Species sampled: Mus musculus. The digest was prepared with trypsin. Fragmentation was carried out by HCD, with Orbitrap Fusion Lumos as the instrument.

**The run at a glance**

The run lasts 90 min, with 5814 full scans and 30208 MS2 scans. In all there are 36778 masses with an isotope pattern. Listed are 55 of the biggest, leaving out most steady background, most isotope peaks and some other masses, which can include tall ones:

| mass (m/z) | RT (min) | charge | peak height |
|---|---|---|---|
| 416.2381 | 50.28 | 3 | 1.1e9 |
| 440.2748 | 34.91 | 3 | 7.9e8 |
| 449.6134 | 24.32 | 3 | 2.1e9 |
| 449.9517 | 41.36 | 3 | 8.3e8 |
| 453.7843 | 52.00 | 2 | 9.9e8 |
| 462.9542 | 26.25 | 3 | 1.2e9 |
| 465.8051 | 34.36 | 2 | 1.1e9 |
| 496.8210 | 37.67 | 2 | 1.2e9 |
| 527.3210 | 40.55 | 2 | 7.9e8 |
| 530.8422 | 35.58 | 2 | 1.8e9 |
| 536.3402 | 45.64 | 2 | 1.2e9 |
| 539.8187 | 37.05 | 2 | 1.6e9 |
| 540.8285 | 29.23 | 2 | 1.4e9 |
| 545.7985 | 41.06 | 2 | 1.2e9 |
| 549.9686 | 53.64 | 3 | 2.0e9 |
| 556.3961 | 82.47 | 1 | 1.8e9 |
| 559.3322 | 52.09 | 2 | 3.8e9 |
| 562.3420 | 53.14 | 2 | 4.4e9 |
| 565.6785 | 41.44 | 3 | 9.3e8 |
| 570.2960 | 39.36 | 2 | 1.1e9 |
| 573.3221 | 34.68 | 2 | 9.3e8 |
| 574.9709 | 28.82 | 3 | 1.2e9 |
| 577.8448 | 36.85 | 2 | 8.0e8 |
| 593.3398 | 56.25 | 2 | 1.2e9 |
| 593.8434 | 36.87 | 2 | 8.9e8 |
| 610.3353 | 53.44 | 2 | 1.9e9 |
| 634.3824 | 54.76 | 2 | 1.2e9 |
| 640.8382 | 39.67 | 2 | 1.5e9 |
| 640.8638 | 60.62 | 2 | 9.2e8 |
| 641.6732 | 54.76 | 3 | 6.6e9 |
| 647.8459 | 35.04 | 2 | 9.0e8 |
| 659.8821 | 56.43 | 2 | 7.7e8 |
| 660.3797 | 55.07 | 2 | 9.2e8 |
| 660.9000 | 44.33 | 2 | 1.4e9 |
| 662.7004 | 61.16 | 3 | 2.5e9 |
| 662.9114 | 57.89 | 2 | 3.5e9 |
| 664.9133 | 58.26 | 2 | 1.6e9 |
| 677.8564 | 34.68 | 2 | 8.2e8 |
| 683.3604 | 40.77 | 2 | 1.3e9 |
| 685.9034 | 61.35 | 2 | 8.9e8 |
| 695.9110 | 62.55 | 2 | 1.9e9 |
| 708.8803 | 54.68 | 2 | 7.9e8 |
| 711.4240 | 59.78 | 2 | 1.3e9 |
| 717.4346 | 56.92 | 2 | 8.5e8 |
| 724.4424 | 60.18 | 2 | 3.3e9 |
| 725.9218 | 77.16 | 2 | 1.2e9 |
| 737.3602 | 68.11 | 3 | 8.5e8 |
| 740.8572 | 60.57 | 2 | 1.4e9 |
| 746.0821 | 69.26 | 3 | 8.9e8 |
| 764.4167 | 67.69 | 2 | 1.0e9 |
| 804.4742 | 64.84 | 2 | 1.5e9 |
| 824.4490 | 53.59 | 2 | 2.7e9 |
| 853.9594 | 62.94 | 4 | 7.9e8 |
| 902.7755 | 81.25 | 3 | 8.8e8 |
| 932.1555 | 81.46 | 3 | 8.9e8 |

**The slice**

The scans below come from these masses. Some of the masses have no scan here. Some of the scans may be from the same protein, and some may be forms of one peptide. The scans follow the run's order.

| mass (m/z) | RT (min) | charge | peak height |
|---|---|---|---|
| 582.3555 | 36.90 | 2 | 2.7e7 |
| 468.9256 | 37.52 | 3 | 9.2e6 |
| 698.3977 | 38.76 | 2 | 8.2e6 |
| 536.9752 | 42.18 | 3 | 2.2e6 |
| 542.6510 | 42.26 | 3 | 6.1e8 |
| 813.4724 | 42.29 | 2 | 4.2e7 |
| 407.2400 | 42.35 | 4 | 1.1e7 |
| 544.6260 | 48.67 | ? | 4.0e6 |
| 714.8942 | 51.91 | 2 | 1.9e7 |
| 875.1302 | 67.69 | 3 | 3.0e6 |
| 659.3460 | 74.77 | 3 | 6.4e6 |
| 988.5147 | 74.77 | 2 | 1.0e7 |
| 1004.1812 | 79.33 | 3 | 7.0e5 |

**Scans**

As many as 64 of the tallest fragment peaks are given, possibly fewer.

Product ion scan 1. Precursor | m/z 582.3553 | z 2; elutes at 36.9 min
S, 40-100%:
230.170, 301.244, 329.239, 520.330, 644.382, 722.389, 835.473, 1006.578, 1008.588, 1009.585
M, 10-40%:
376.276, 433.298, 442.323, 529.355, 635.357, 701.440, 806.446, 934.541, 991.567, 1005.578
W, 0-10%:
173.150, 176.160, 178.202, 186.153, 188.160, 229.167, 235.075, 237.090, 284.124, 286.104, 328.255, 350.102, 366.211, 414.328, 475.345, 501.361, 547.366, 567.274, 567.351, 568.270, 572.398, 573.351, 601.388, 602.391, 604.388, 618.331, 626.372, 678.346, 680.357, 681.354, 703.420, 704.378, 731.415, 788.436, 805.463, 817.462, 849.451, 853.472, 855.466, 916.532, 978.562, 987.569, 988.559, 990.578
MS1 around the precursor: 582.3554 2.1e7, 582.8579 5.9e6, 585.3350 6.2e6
Peptide call: [+229.1629]-VLSDSGK[+229.1629]
Confidence in the match: 99%
Source protein: Alpha-mannosidase 2 (Man2a1, P27046)
Assigned peaks:
| m/z | ion |
|---|---|
| 376.276 | y1 |
| 433.298 | y2 |
| 520.330 | y3 |
| 635.357 | y4 |
| 722.389 | y5 |
| 835.473 | y6 |
| 329.239 | b1 |
| 442.323 | b2 |
| 529.355 | b3 |
| 644.382 | b4 |
| 731.415 | b5 |
| 788.436 | b6 |
| 618.331 | y4-NH3 |
| 704.378 | y5-H2O |
| 817.462 | y6-H2O |
| 626.372 | b4-H2O |
| 301.244 | a1 |
| 414.328 | a2 |
| 501.361 | a3 |
| 703.420 | a5 |
| 573.351 | precursor-H2O 2+ |
| 230.170 | cleaved tag |

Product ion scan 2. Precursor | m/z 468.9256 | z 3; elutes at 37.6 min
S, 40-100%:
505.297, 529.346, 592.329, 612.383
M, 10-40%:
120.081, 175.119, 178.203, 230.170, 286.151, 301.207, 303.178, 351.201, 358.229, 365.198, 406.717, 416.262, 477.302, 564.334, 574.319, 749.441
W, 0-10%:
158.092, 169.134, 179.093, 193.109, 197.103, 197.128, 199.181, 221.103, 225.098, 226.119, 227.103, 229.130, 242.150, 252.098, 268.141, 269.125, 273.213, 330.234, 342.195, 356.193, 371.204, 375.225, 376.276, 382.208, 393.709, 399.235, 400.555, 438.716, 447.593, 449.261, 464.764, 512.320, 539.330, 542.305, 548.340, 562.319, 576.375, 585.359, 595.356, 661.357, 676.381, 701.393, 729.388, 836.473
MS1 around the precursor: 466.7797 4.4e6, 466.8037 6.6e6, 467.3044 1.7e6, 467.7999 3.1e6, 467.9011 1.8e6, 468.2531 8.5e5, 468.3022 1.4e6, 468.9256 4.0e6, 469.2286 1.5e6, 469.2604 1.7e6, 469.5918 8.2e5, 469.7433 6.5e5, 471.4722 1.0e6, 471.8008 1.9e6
Peptide call: [+229.1629]-AGFSHM[+15.9949]LIQR
Confidence in the match: 99%
Source protein: Alpha-mannosidase 2 (Man2a1, P27046)
Assigned peaks:
| m/z | ion |
|---|---|
| 175.119 | y1 |
| 303.178 | y2 |
| 416.262 | y3 |
| 529.346 | y4 |
| 676.381 | y5 |
| 301.207 | b1 |
| 358.229 | b2 |
| 505.297 | b3 |
| 592.329 | b4 |
| 729.388 | b5 |
| 365.198 | b5 2+ |
| 438.716 | b6 2+ |
| 158.092 | y1-NH3 |
| 286.151 | y2-NH3 |
| 399.235 | y3-NH3 |
| 512.320 | y4-NH3 |
| 612.383 | y5-CH4SO |
| 749.441 | y6-CH4SO |
| 836.473 | y7-CH4SO |
| 574.319 | b4-H2O |
| 356.193 | b5-H2O 2+ |
| 273.213 | a1 |
| 330.234 | a2 |
| 477.302 | a3 |
| 564.334 | a4 |
| 701.393 | a5 |
| 447.593 | precursor-CH4SO 3+ |
| 197.103 | internal SH-CO |
| 225.098 | internal SH |
| 242.150 | internal IQ |
| 120.081 | immonium F |
| 230.170 | cleaved tag |

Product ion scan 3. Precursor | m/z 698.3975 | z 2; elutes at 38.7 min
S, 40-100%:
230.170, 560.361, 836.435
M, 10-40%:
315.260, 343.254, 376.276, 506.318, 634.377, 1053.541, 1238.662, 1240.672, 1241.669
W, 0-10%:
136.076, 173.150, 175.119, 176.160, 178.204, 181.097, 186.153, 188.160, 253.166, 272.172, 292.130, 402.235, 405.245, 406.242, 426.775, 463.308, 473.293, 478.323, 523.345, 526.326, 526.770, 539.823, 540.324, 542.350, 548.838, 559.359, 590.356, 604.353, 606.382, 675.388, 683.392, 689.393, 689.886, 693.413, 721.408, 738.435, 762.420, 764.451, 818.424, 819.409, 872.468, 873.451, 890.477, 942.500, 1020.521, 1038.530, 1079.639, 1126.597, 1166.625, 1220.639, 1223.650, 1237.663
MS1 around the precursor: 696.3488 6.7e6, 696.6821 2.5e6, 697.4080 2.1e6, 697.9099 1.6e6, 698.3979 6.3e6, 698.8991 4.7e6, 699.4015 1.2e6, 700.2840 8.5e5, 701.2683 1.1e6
Peptide call: [+229.1629]-LYQSDPSK[+229.1629]
Confidence in the match: 99%
Source protein: Alpha-mannosidase 2 (Man2a1, P27046)
Assigned peaks:
| m/z | ion |
|---|---|
| 376.276 | y1 |
| 463.308 | y2 |
| 560.361 | y3 |
| 675.388 | y4 |
| 762.420 | y5 |
| 890.477 | y6 |
| 1053.541 | y7 |
| 343.254 | b1 |
| 506.318 | b2 |
| 634.377 | b3 |
| 721.408 | b4 |
| 836.435 | b5 |
| 1020.521 | b7 |
| 542.350 | y3-H2O |
| 872.468 | y6-H2O |
| 873.451 | y6-NH3 |
| 818.424 | b5-H2O |
| 819.409 | b5-NH3 |
| 315.260 | a1 |
| 478.323 | a2 |
| 606.382 | a3 |
| 693.413 | a4 |
| 689.393 | precursor-H2O 2+ |
| 689.886 | precursor-NH3 2+ |
| 292.130 | internal YQ |
| 136.076 | immonium Y |
| 230.170 | cleaved tag |

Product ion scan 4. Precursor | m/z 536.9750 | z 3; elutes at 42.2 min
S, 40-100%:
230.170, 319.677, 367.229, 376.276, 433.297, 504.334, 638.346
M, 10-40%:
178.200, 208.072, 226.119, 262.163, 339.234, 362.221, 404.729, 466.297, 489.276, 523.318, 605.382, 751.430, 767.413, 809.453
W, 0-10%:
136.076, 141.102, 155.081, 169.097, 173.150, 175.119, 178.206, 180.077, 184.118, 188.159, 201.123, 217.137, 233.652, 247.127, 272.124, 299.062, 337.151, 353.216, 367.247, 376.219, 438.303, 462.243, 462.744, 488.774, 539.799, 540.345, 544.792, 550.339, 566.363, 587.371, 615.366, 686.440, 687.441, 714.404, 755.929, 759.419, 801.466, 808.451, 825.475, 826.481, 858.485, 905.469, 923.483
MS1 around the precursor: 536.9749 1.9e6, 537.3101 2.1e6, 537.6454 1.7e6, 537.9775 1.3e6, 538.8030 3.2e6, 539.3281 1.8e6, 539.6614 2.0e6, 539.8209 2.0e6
Peptide call: [+229.1629]-HVGDLGN[-17.0265]VTAGK[+229.1629]
Confidence in the match: 75%
Source protein: Superoxide dismutase [Cu-Zn] (Sod1, P08228), if the peptide is right
Assigned peaks:
| m/z | ion |
|---|---|
| 376.276 | y1 |
| 433.297 | y2 |
| 504.334 | y3 |
| 605.382 | y4 |
| 801.466 | y6 |
| 858.485 | y7 |
| 367.229 | b1 |
| 184.118 | b1 2+ |
| 466.297 | b2 |
| 233.652 | b2 2+ |
| 523.318 | b3 |
| 262.163 | b3 2+ |
| 638.346 | b4 |
| 319.677 | b4 2+ |
| 751.430 | b5 |
| 376.219 | b5 2+ |
| 808.451 | b6 |
| 404.729 | b6 2+ |
| 905.469 | b7 |
| 587.371 | y4-H2O |
| 686.440 | y5-H2O |
| 339.234 | a1 |
| 438.303 | a2 |
| 201.123 | internal VT |
| 272.124 | internal VGD |
| 230.170 | cleaved tag |

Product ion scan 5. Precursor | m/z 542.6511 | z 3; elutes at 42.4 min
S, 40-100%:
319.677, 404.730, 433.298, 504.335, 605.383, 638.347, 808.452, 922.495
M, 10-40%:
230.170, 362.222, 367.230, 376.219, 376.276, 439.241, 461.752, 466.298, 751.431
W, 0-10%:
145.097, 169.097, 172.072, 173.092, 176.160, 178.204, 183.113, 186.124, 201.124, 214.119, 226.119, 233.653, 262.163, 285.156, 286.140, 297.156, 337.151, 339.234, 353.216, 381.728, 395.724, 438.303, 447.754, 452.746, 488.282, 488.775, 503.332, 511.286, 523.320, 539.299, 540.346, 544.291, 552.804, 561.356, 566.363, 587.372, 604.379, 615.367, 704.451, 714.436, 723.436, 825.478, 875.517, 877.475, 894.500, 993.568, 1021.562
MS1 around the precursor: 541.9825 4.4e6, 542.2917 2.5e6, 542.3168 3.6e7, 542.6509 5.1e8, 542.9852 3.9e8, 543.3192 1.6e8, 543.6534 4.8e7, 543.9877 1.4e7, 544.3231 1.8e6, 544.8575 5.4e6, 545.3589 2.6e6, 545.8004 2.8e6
Peptide call: [+229.1629]-HVGDLGNVTAGK[+229.1629]
Confidence in the match: 99%
Source protein: Superoxide dismutase [Cu-Zn] (Sod1, P08228)
Assigned peaks:
| m/z | ion |
|---|---|
| 376.276 | y1 |
| 433.298 | y2 |
| 504.335 | y3 |
| 605.383 | y4 |
| 704.451 | y5 |
| 875.517 | y7 |
| 367.230 | b1 |
| 466.298 | b2 |
| 233.653 | b2 2+ |
| 523.320 | b3 |
| 262.163 | b3 2+ |
| 638.347 | b4 |
| 319.677 | b4 2+ |
| 751.431 | b5 |
| 376.219 | b5 2+ |
| 808.452 | b6 |
| 404.730 | b6 2+ |
| 922.495 | b7 |
| 461.752 | b7 2+ |
| 1021.562 | b8 |
| 511.286 | b8 2+ |
| 587.372 | y4-H2O |
| 395.724 | b6-H2O 2+ |
| 452.746 | b7-H2O 2+ |
| 552.804 | b9-H2O 2+ |
| 339.234 | a1 |
| 438.303 | a2 |
| 723.436 | a5 |
| 894.500 | a7 |
| 993.568 | a8 |
| 145.097 | internal TA-CO |
| 172.072 | internal GN |
| 173.092 | internal TA |
| 183.113 | internal VT-H2O |
| 186.124 | internal NV-CO |
| 201.124 | internal VT |
| 214.119 | internal NV |
| 285.156 | internal LGN |
| 286.140 | internal GDL |
| 230.170 | cleaved tag |

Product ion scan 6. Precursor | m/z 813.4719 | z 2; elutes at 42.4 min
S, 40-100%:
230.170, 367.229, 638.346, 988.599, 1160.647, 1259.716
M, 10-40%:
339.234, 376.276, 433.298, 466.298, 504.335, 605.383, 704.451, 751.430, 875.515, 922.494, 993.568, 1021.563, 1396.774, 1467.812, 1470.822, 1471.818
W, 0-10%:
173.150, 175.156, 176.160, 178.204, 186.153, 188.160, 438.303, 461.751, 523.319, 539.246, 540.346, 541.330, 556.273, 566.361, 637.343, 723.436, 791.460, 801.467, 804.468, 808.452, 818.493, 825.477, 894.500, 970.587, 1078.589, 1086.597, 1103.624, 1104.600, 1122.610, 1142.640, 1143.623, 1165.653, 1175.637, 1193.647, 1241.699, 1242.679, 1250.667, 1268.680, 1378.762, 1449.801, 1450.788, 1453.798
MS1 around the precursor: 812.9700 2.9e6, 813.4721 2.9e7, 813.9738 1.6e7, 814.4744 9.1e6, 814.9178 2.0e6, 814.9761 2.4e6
The same neutral mass as scan 5, in a different charge state and at about the same time. Shared peaks include scan 5's b7 2+, b8, y1, y2, y3, y4, y5 and y7.
Peptide call: [+229.1629]-HVGDLGNVTAGK[+229.1629]
Confidence in the match: 99%
Source protein: Superoxide dismutase [Cu-Zn] (Sod1, P08228)
Assigned peaks:
| m/z | ion |
|---|---|
| 376.276 | y1 |
| 433.298 | y2 |
| 504.335 | y3 |
| 605.383 | y4 |
| 704.451 | y5 |
| 818.493 | y6 |
| 875.515 | y7 |
| 988.599 | y8 |
| 1103.624 | y9 |
| 1160.647 | y10 |
| 1259.716 | y11 |
| 367.229 | b1 |
| 466.298 | b2 |
| 523.319 | b3 |
| 638.346 | b4 |
| 751.430 | b5 |
| 808.452 | b6 |
| 922.494 | b7 |
| 461.751 | b7 2+ |
| 1021.563 | b8 |
| 1122.610 | b9 |
| 1193.647 | b10 |
| 1250.667 | b11 |
| 801.467 | y6-NH3 |
| 970.587 | y8-H2O |
| 1086.597 | y9-NH3 |
| 1142.640 | y10-H2O |
| 1143.623 | y10-NH3 |
| 1241.699 | y11-H2O |
| 1242.679 | y11-NH3 |
| 1104.600 | b9-H2O |
| 1175.637 | b10-H2O |
| 339.234 | a1 |
| 438.303 | a2 |
| 723.436 | a5 |
| 894.500 | a7 |
| 993.568 | a8 |
| 1165.653 | a10 |
| 804.468 | precursor-H2O 2+ |
| 230.170 | cleaved tag |

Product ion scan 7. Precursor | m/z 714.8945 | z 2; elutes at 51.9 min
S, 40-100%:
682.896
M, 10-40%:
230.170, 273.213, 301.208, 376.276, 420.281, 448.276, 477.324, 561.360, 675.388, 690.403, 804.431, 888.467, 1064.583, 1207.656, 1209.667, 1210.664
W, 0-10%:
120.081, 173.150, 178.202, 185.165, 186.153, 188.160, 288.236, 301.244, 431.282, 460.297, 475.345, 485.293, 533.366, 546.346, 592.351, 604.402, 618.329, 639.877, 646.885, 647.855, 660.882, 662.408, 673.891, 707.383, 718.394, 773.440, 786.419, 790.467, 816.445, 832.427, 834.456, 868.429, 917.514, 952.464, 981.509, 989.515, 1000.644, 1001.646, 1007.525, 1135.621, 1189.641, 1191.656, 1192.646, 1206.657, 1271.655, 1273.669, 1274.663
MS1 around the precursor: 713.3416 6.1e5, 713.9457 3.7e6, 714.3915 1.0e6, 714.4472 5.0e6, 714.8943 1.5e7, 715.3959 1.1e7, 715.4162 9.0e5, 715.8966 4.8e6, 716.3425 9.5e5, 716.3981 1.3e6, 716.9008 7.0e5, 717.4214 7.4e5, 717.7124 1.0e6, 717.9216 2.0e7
Peptide call: [+229.1629]-AFLEM[+15.9949]DTK[+229.1629]
Confidence in the match: 99%
Source protein: Alpha-mannosidase 2 (Man2a1, P27046)
Assigned peaks:
| m/z | ion |
|---|---|
| 376.276 | y1 |
| 477.324 | y2 |
| 592.351 | y3 |
| 868.429 | y5 |
| 981.509 | y6 |
| 301.208 | b1 |
| 448.276 | b2 |
| 561.360 | b3 |
| 690.403 | b4 |
| 952.464 | b6 |
| 460.297 | y2-NH3 |
| 675.388 | y4-CH4SO |
| 804.431 | y5-CH4SO |
| 917.514 | y6-CH4SO |
| 1064.583 | y7-CH4SO |
| 773.440 | b5-CH4SO |
| 888.467 | b6-CH4SO |
| 989.515 | b7-CH4SO |
| 273.213 | a1 |
| 420.281 | a2 |
| 533.366 | a3 |
| 662.408 | a4 |
| 682.896 | precursor-CH4SO 2+ |
| 120.081 | immonium F |
| 230.170 | cleaved tag |

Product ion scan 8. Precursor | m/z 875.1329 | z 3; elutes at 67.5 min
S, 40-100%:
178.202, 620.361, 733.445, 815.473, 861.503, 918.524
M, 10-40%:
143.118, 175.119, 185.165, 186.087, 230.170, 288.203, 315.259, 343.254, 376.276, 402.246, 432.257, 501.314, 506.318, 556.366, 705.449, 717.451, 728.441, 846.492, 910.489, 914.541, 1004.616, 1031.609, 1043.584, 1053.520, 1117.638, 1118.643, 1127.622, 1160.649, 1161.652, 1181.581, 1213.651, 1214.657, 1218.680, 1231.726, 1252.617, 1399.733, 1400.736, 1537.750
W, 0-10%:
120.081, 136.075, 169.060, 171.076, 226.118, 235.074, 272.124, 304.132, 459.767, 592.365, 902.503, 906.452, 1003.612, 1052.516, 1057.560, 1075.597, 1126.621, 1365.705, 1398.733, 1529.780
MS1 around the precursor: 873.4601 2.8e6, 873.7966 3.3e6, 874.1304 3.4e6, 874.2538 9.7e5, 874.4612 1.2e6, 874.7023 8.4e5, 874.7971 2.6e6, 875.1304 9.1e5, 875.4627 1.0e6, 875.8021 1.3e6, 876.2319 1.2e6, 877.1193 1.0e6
Peptide call: [+229.1629]-LYNIQGIEGQSM[+15.9949]EVSNIVNIR via the M+1 peak
Confidence in the match: 99%
Source protein: Alpha-mannosidase 2 (Man2a1, P27046)
Assigned peaks:
| m/z | ion |
|---|---|
| 175.119 | y1 |
| 288.203 | y2 |
| 402.246 | y3 |
| 501.314 | y4 |
| 728.441 | y6 |
| 815.473 | y7 |
| 914.541 | y8 |
| 1043.584 | y9 |
| 343.254 | b1 |
| 506.318 | b2 |
| 620.361 | b3 |
| 733.445 | b4 |
| 861.503 | b5 |
| 918.524 | b6 |
| 1031.609 | b7 |
| 1160.649 | b8 |
| 1126.621 | y10-CH4SO |
| 1213.651 | y11-CH4SO |
| 1398.733 | y13-CH4SO |
| 315.259 | a1 |
| 592.365 | a3 |
| 705.449 | a4 |
| 1003.612 | a7 |
| 186.087 | internal QG |
| 235.074 | internal SM[+15.9949] |
| 136.075 | immonium Y |
| 230.170 | cleaved tag |
| 1004.616 | a7 M+1 |
| 1127.622 | y10-CH4SO M+1 |
| 1161.652 | b8 M+1 |
| 1214.657 | y11-CH4SO M+1 |
| 1399.733 | y13-CH4SO M+1 |
| 1400.736 | y13-CH4SO M+2 |

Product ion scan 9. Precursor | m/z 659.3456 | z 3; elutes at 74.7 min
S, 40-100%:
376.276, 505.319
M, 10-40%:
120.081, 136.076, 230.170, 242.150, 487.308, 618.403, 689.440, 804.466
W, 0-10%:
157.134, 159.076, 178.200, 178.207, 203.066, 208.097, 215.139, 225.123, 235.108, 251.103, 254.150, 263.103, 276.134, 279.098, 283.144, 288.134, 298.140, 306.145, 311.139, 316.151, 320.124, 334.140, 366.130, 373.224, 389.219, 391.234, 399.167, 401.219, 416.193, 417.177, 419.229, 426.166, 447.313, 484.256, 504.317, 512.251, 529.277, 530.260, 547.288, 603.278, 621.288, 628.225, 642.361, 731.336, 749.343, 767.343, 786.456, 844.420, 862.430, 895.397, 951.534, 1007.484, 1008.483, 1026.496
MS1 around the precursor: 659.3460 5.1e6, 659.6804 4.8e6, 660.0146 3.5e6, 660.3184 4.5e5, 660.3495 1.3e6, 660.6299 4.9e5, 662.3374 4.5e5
Peptide call: IQFGTLSDYFDALEK[+229.1629]
Confidence in the match: 99%
Source protein: Alpha-mannosidase 2 (Man2a1, P27046)
Assigned peaks:
| m/z | ion |
|---|---|
| 376.276 | y1 |
| 505.319 | y2 |
| 618.403 | y3 |
| 689.440 | y4 |
| 804.466 | y5 |
| 951.534 | y6 |
| 242.150 | b2 |
| 389.219 | b3 |
| 547.288 | b5 |
| 862.430 | b8 |
| 487.308 | y2-H2O |
| 786.456 | y5-H2O |
| 225.123 | b2-NH3 |
| 529.277 | b5-H2O |
| 530.260 | b5-NH3 |
| 642.361 | b6-H2O |
| 844.420 | b8-H2O |
| 1007.484 | b9-H2O |
| 159.076 | internal GT |
| 203.066 | internal SD |
| 215.139 | internal TL |
| 235.108 | internal FD-CO |
| 251.103 | internal DY-CO |
| 263.103 | internal FD |
| 276.134 | internal QF |
| 279.098 | internal DY |
| 283.144 | internal YF-CO |
| 288.134 | internal FGT-H2O |
| 298.140 | internal LSD-H2O |
| 306.145 | internal FGT |
| 311.139 | internal YF |
| 316.151 | internal LSD |
| 334.140 | internal FDA |
| 366.130 | internal SDY |
| 419.229 | internal FGTL |
| 426.166 | internal DYF |
| 120.081 | immonium F |
| 136.076 | immonium Y |
| 230.170 | cleaved tag |

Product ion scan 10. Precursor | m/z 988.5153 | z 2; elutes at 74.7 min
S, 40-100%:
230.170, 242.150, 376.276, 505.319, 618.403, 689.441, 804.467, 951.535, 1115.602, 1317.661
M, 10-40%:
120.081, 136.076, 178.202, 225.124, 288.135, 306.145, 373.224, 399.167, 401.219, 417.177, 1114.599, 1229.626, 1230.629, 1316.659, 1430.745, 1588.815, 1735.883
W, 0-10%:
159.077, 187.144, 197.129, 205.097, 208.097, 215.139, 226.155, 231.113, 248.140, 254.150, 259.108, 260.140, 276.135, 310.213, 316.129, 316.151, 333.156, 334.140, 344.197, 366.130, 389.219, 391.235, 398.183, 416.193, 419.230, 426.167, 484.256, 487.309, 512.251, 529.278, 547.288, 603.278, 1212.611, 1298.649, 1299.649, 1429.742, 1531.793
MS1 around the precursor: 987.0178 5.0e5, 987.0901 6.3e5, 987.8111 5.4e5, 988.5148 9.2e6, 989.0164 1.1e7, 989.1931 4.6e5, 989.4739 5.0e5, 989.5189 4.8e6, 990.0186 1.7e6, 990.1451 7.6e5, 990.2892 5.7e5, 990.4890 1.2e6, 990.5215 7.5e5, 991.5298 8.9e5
The same neutral mass as scan 9, in a different charge state and at about the same time. The peaks in common include that scan's b3, b5, y1, y2, y3, y4, y5 and y6.
Peptide call: IQFGTLSDYFDALEK[+229.1629]
Confidence in the match: 99%
Source protein: Alpha-mannosidase 2 (Man2a1, P27046)
Assigned peaks:
| m/z | ion |
|---|---|
| 376.276 | y1 |
| 505.319 | y2 |
| 618.403 | y3 |
| 689.441 | y4 |
| 804.467 | y5 |
| 951.535 | y6 |
| 1114.599 | y7 |
| 1229.626 | y8 |
| 1316.659 | y9 |
| 1429.742 | y10 |
| 242.150 | b2 |
| 389.219 | b3 |
| 547.288 | b5 |
| 487.309 | y2-H2O |
| 1298.649 | y9-H2O |
| 225.124 | b2-NH3 |
| 529.278 | b5-H2O |
| 159.077 | internal GT |
| 187.144 | internal TL-CO |
| 197.129 | internal TL-H2O |
| 205.097 | internal FG |
| 215.139 | internal TL |
| 248.140 | internal QF-CO |
| 276.135 | internal QF |
| 288.135 | internal FGT-H2O |
| 306.145 | internal FGT |
| 316.151 | internal LSD |
| 333.156 | internal QFG |
| 334.140 | internal FDA |
| 366.130 | internal SDY |
| 419.230 | internal FGTL |
| 426.167 | internal DYF |
| 120.081 | immonium F |
| 136.076 | immonium Y |
| 230.170 | cleaved tag |
| 1115.602 | y7 M+1 |

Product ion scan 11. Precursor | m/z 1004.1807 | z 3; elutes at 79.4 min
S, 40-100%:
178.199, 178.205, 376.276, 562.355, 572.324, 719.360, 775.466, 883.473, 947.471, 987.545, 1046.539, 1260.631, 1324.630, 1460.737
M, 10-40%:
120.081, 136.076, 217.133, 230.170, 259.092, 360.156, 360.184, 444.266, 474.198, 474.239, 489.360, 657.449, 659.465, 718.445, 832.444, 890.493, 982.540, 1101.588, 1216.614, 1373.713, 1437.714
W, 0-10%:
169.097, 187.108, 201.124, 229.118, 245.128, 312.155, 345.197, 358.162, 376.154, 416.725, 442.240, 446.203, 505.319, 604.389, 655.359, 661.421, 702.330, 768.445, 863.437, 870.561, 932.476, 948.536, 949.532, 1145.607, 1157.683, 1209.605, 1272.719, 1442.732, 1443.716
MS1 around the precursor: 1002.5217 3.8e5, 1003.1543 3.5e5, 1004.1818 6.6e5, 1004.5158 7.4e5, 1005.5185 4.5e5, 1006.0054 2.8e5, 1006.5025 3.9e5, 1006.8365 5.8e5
Peptide call: [+229.1629]-DVQM[+15.9949]LDVYDLIPFDNPDGGVWK[+229.1629]
Confidence in the match: 99%
Source protein: Alpha-mannosidase 2 (Man2a1, P27046)
Assigned peaks:
| m/z | ion |
|---|---|
| 376.276 | y1 |
| 562.355 | y2 |
| 661.421 | y3 |
| 718.445 | y4 |
| 775.466 | y5 |
| 890.493 | y6 |
| 987.545 | y7 |
| 1101.588 | y8 |
| 1216.614 | y9 |
| 1460.737 | y11 |
| 345.197 | b1 |
| 444.266 | b2 |
| 572.324 | b3 |
| 719.360 | b4 |
| 832.444 | b5 |
| 947.471 | b6 |
| 1046.539 | b7 |
| 1209.605 | b8 |
| 1324.630 | b9 |
| 1437.714 | b10 |
| 1442.732 | y11-H2O |
| 1443.716 | y11-NH3 |
| 655.359 | b4-CH4SO |
| 702.330 | b4-NH3 |
| 768.445 | b5-CH4SO |
| 883.473 | b6-CH4SO |
| 982.540 | b7-CH4SO |
| 1145.607 | b8-CH4SO |
| 1260.631 | b9-CH4SO |
| 1373.713 | b10-CH4SO |
| 201.124 | internal LD-CO |
| 217.133 | internal PF-CO |
| 229.118 | internal LD |
| 245.128 | internal PF |
| 360.156 | internal PFD |
| 376.154 | internal M[+15.9949]LD |
| 474.198 | internal PFDN |
| 120.081 | immonium F |
| 136.076 | immonium Y |
| 230.170 | cleaved tag |

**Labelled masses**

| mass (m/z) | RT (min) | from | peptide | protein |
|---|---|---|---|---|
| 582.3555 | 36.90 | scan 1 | [+229.1629]-VLSDSGK[+229.1629] | Man2a1 |
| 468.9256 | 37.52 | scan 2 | [+229.1629]-AGFSHM[+15.9949]LIQR | Man2a1 |
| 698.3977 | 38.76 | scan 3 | [+229.1629]-LYQSDPSK[+229.1629] | Man2a1 |
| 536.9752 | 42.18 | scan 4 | [+229.1629]-HVGDLGN[-17.0265]VTAGK[+229.1629] (uncertain) | Sod1, if the peptide is right |
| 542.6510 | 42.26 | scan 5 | [+229.1629]-HVGDLGNVTAGK[+229.1629] | Sod1 |
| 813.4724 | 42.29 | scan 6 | [+229.1629]-HVGDLGNVTAGK[+229.1629] | Sod1 |
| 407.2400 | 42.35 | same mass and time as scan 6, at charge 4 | [+229.1629]-HVGDLGNVTAGK[+229.1629] | Sod1 |
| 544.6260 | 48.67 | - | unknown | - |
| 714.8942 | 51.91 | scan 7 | [+229.1629]-AFLEM[+15.9949]DTK[+229.1629] | Man2a1 |
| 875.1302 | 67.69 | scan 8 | [+229.1629]-LYNIQGIEGQSM[+15.9949]EVSNIVNIR via the M+1 peak | Man2a1 |
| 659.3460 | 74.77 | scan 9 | IQFGTLSDYFDALEK[+229.1629] | Man2a1 |
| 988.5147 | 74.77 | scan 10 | IQFGTLSDYFDALEK[+229.1629] | Man2a1 |
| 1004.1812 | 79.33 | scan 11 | [+229.1629]-DVQM[+15.9949]LDVYDLIPFDNPDGGVWK[+229.1629] | Man2a1 |

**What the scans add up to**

- Scans 1, 2, 3, 7, 8, 9, 10 and 11: 7 peptides of Alpha-mannosidase 2 (Man2a1, P27046). These scans cover residues 127-148, 303-312, 458-472, 612-627, 675-681 and 852-872 of its 1150 residues.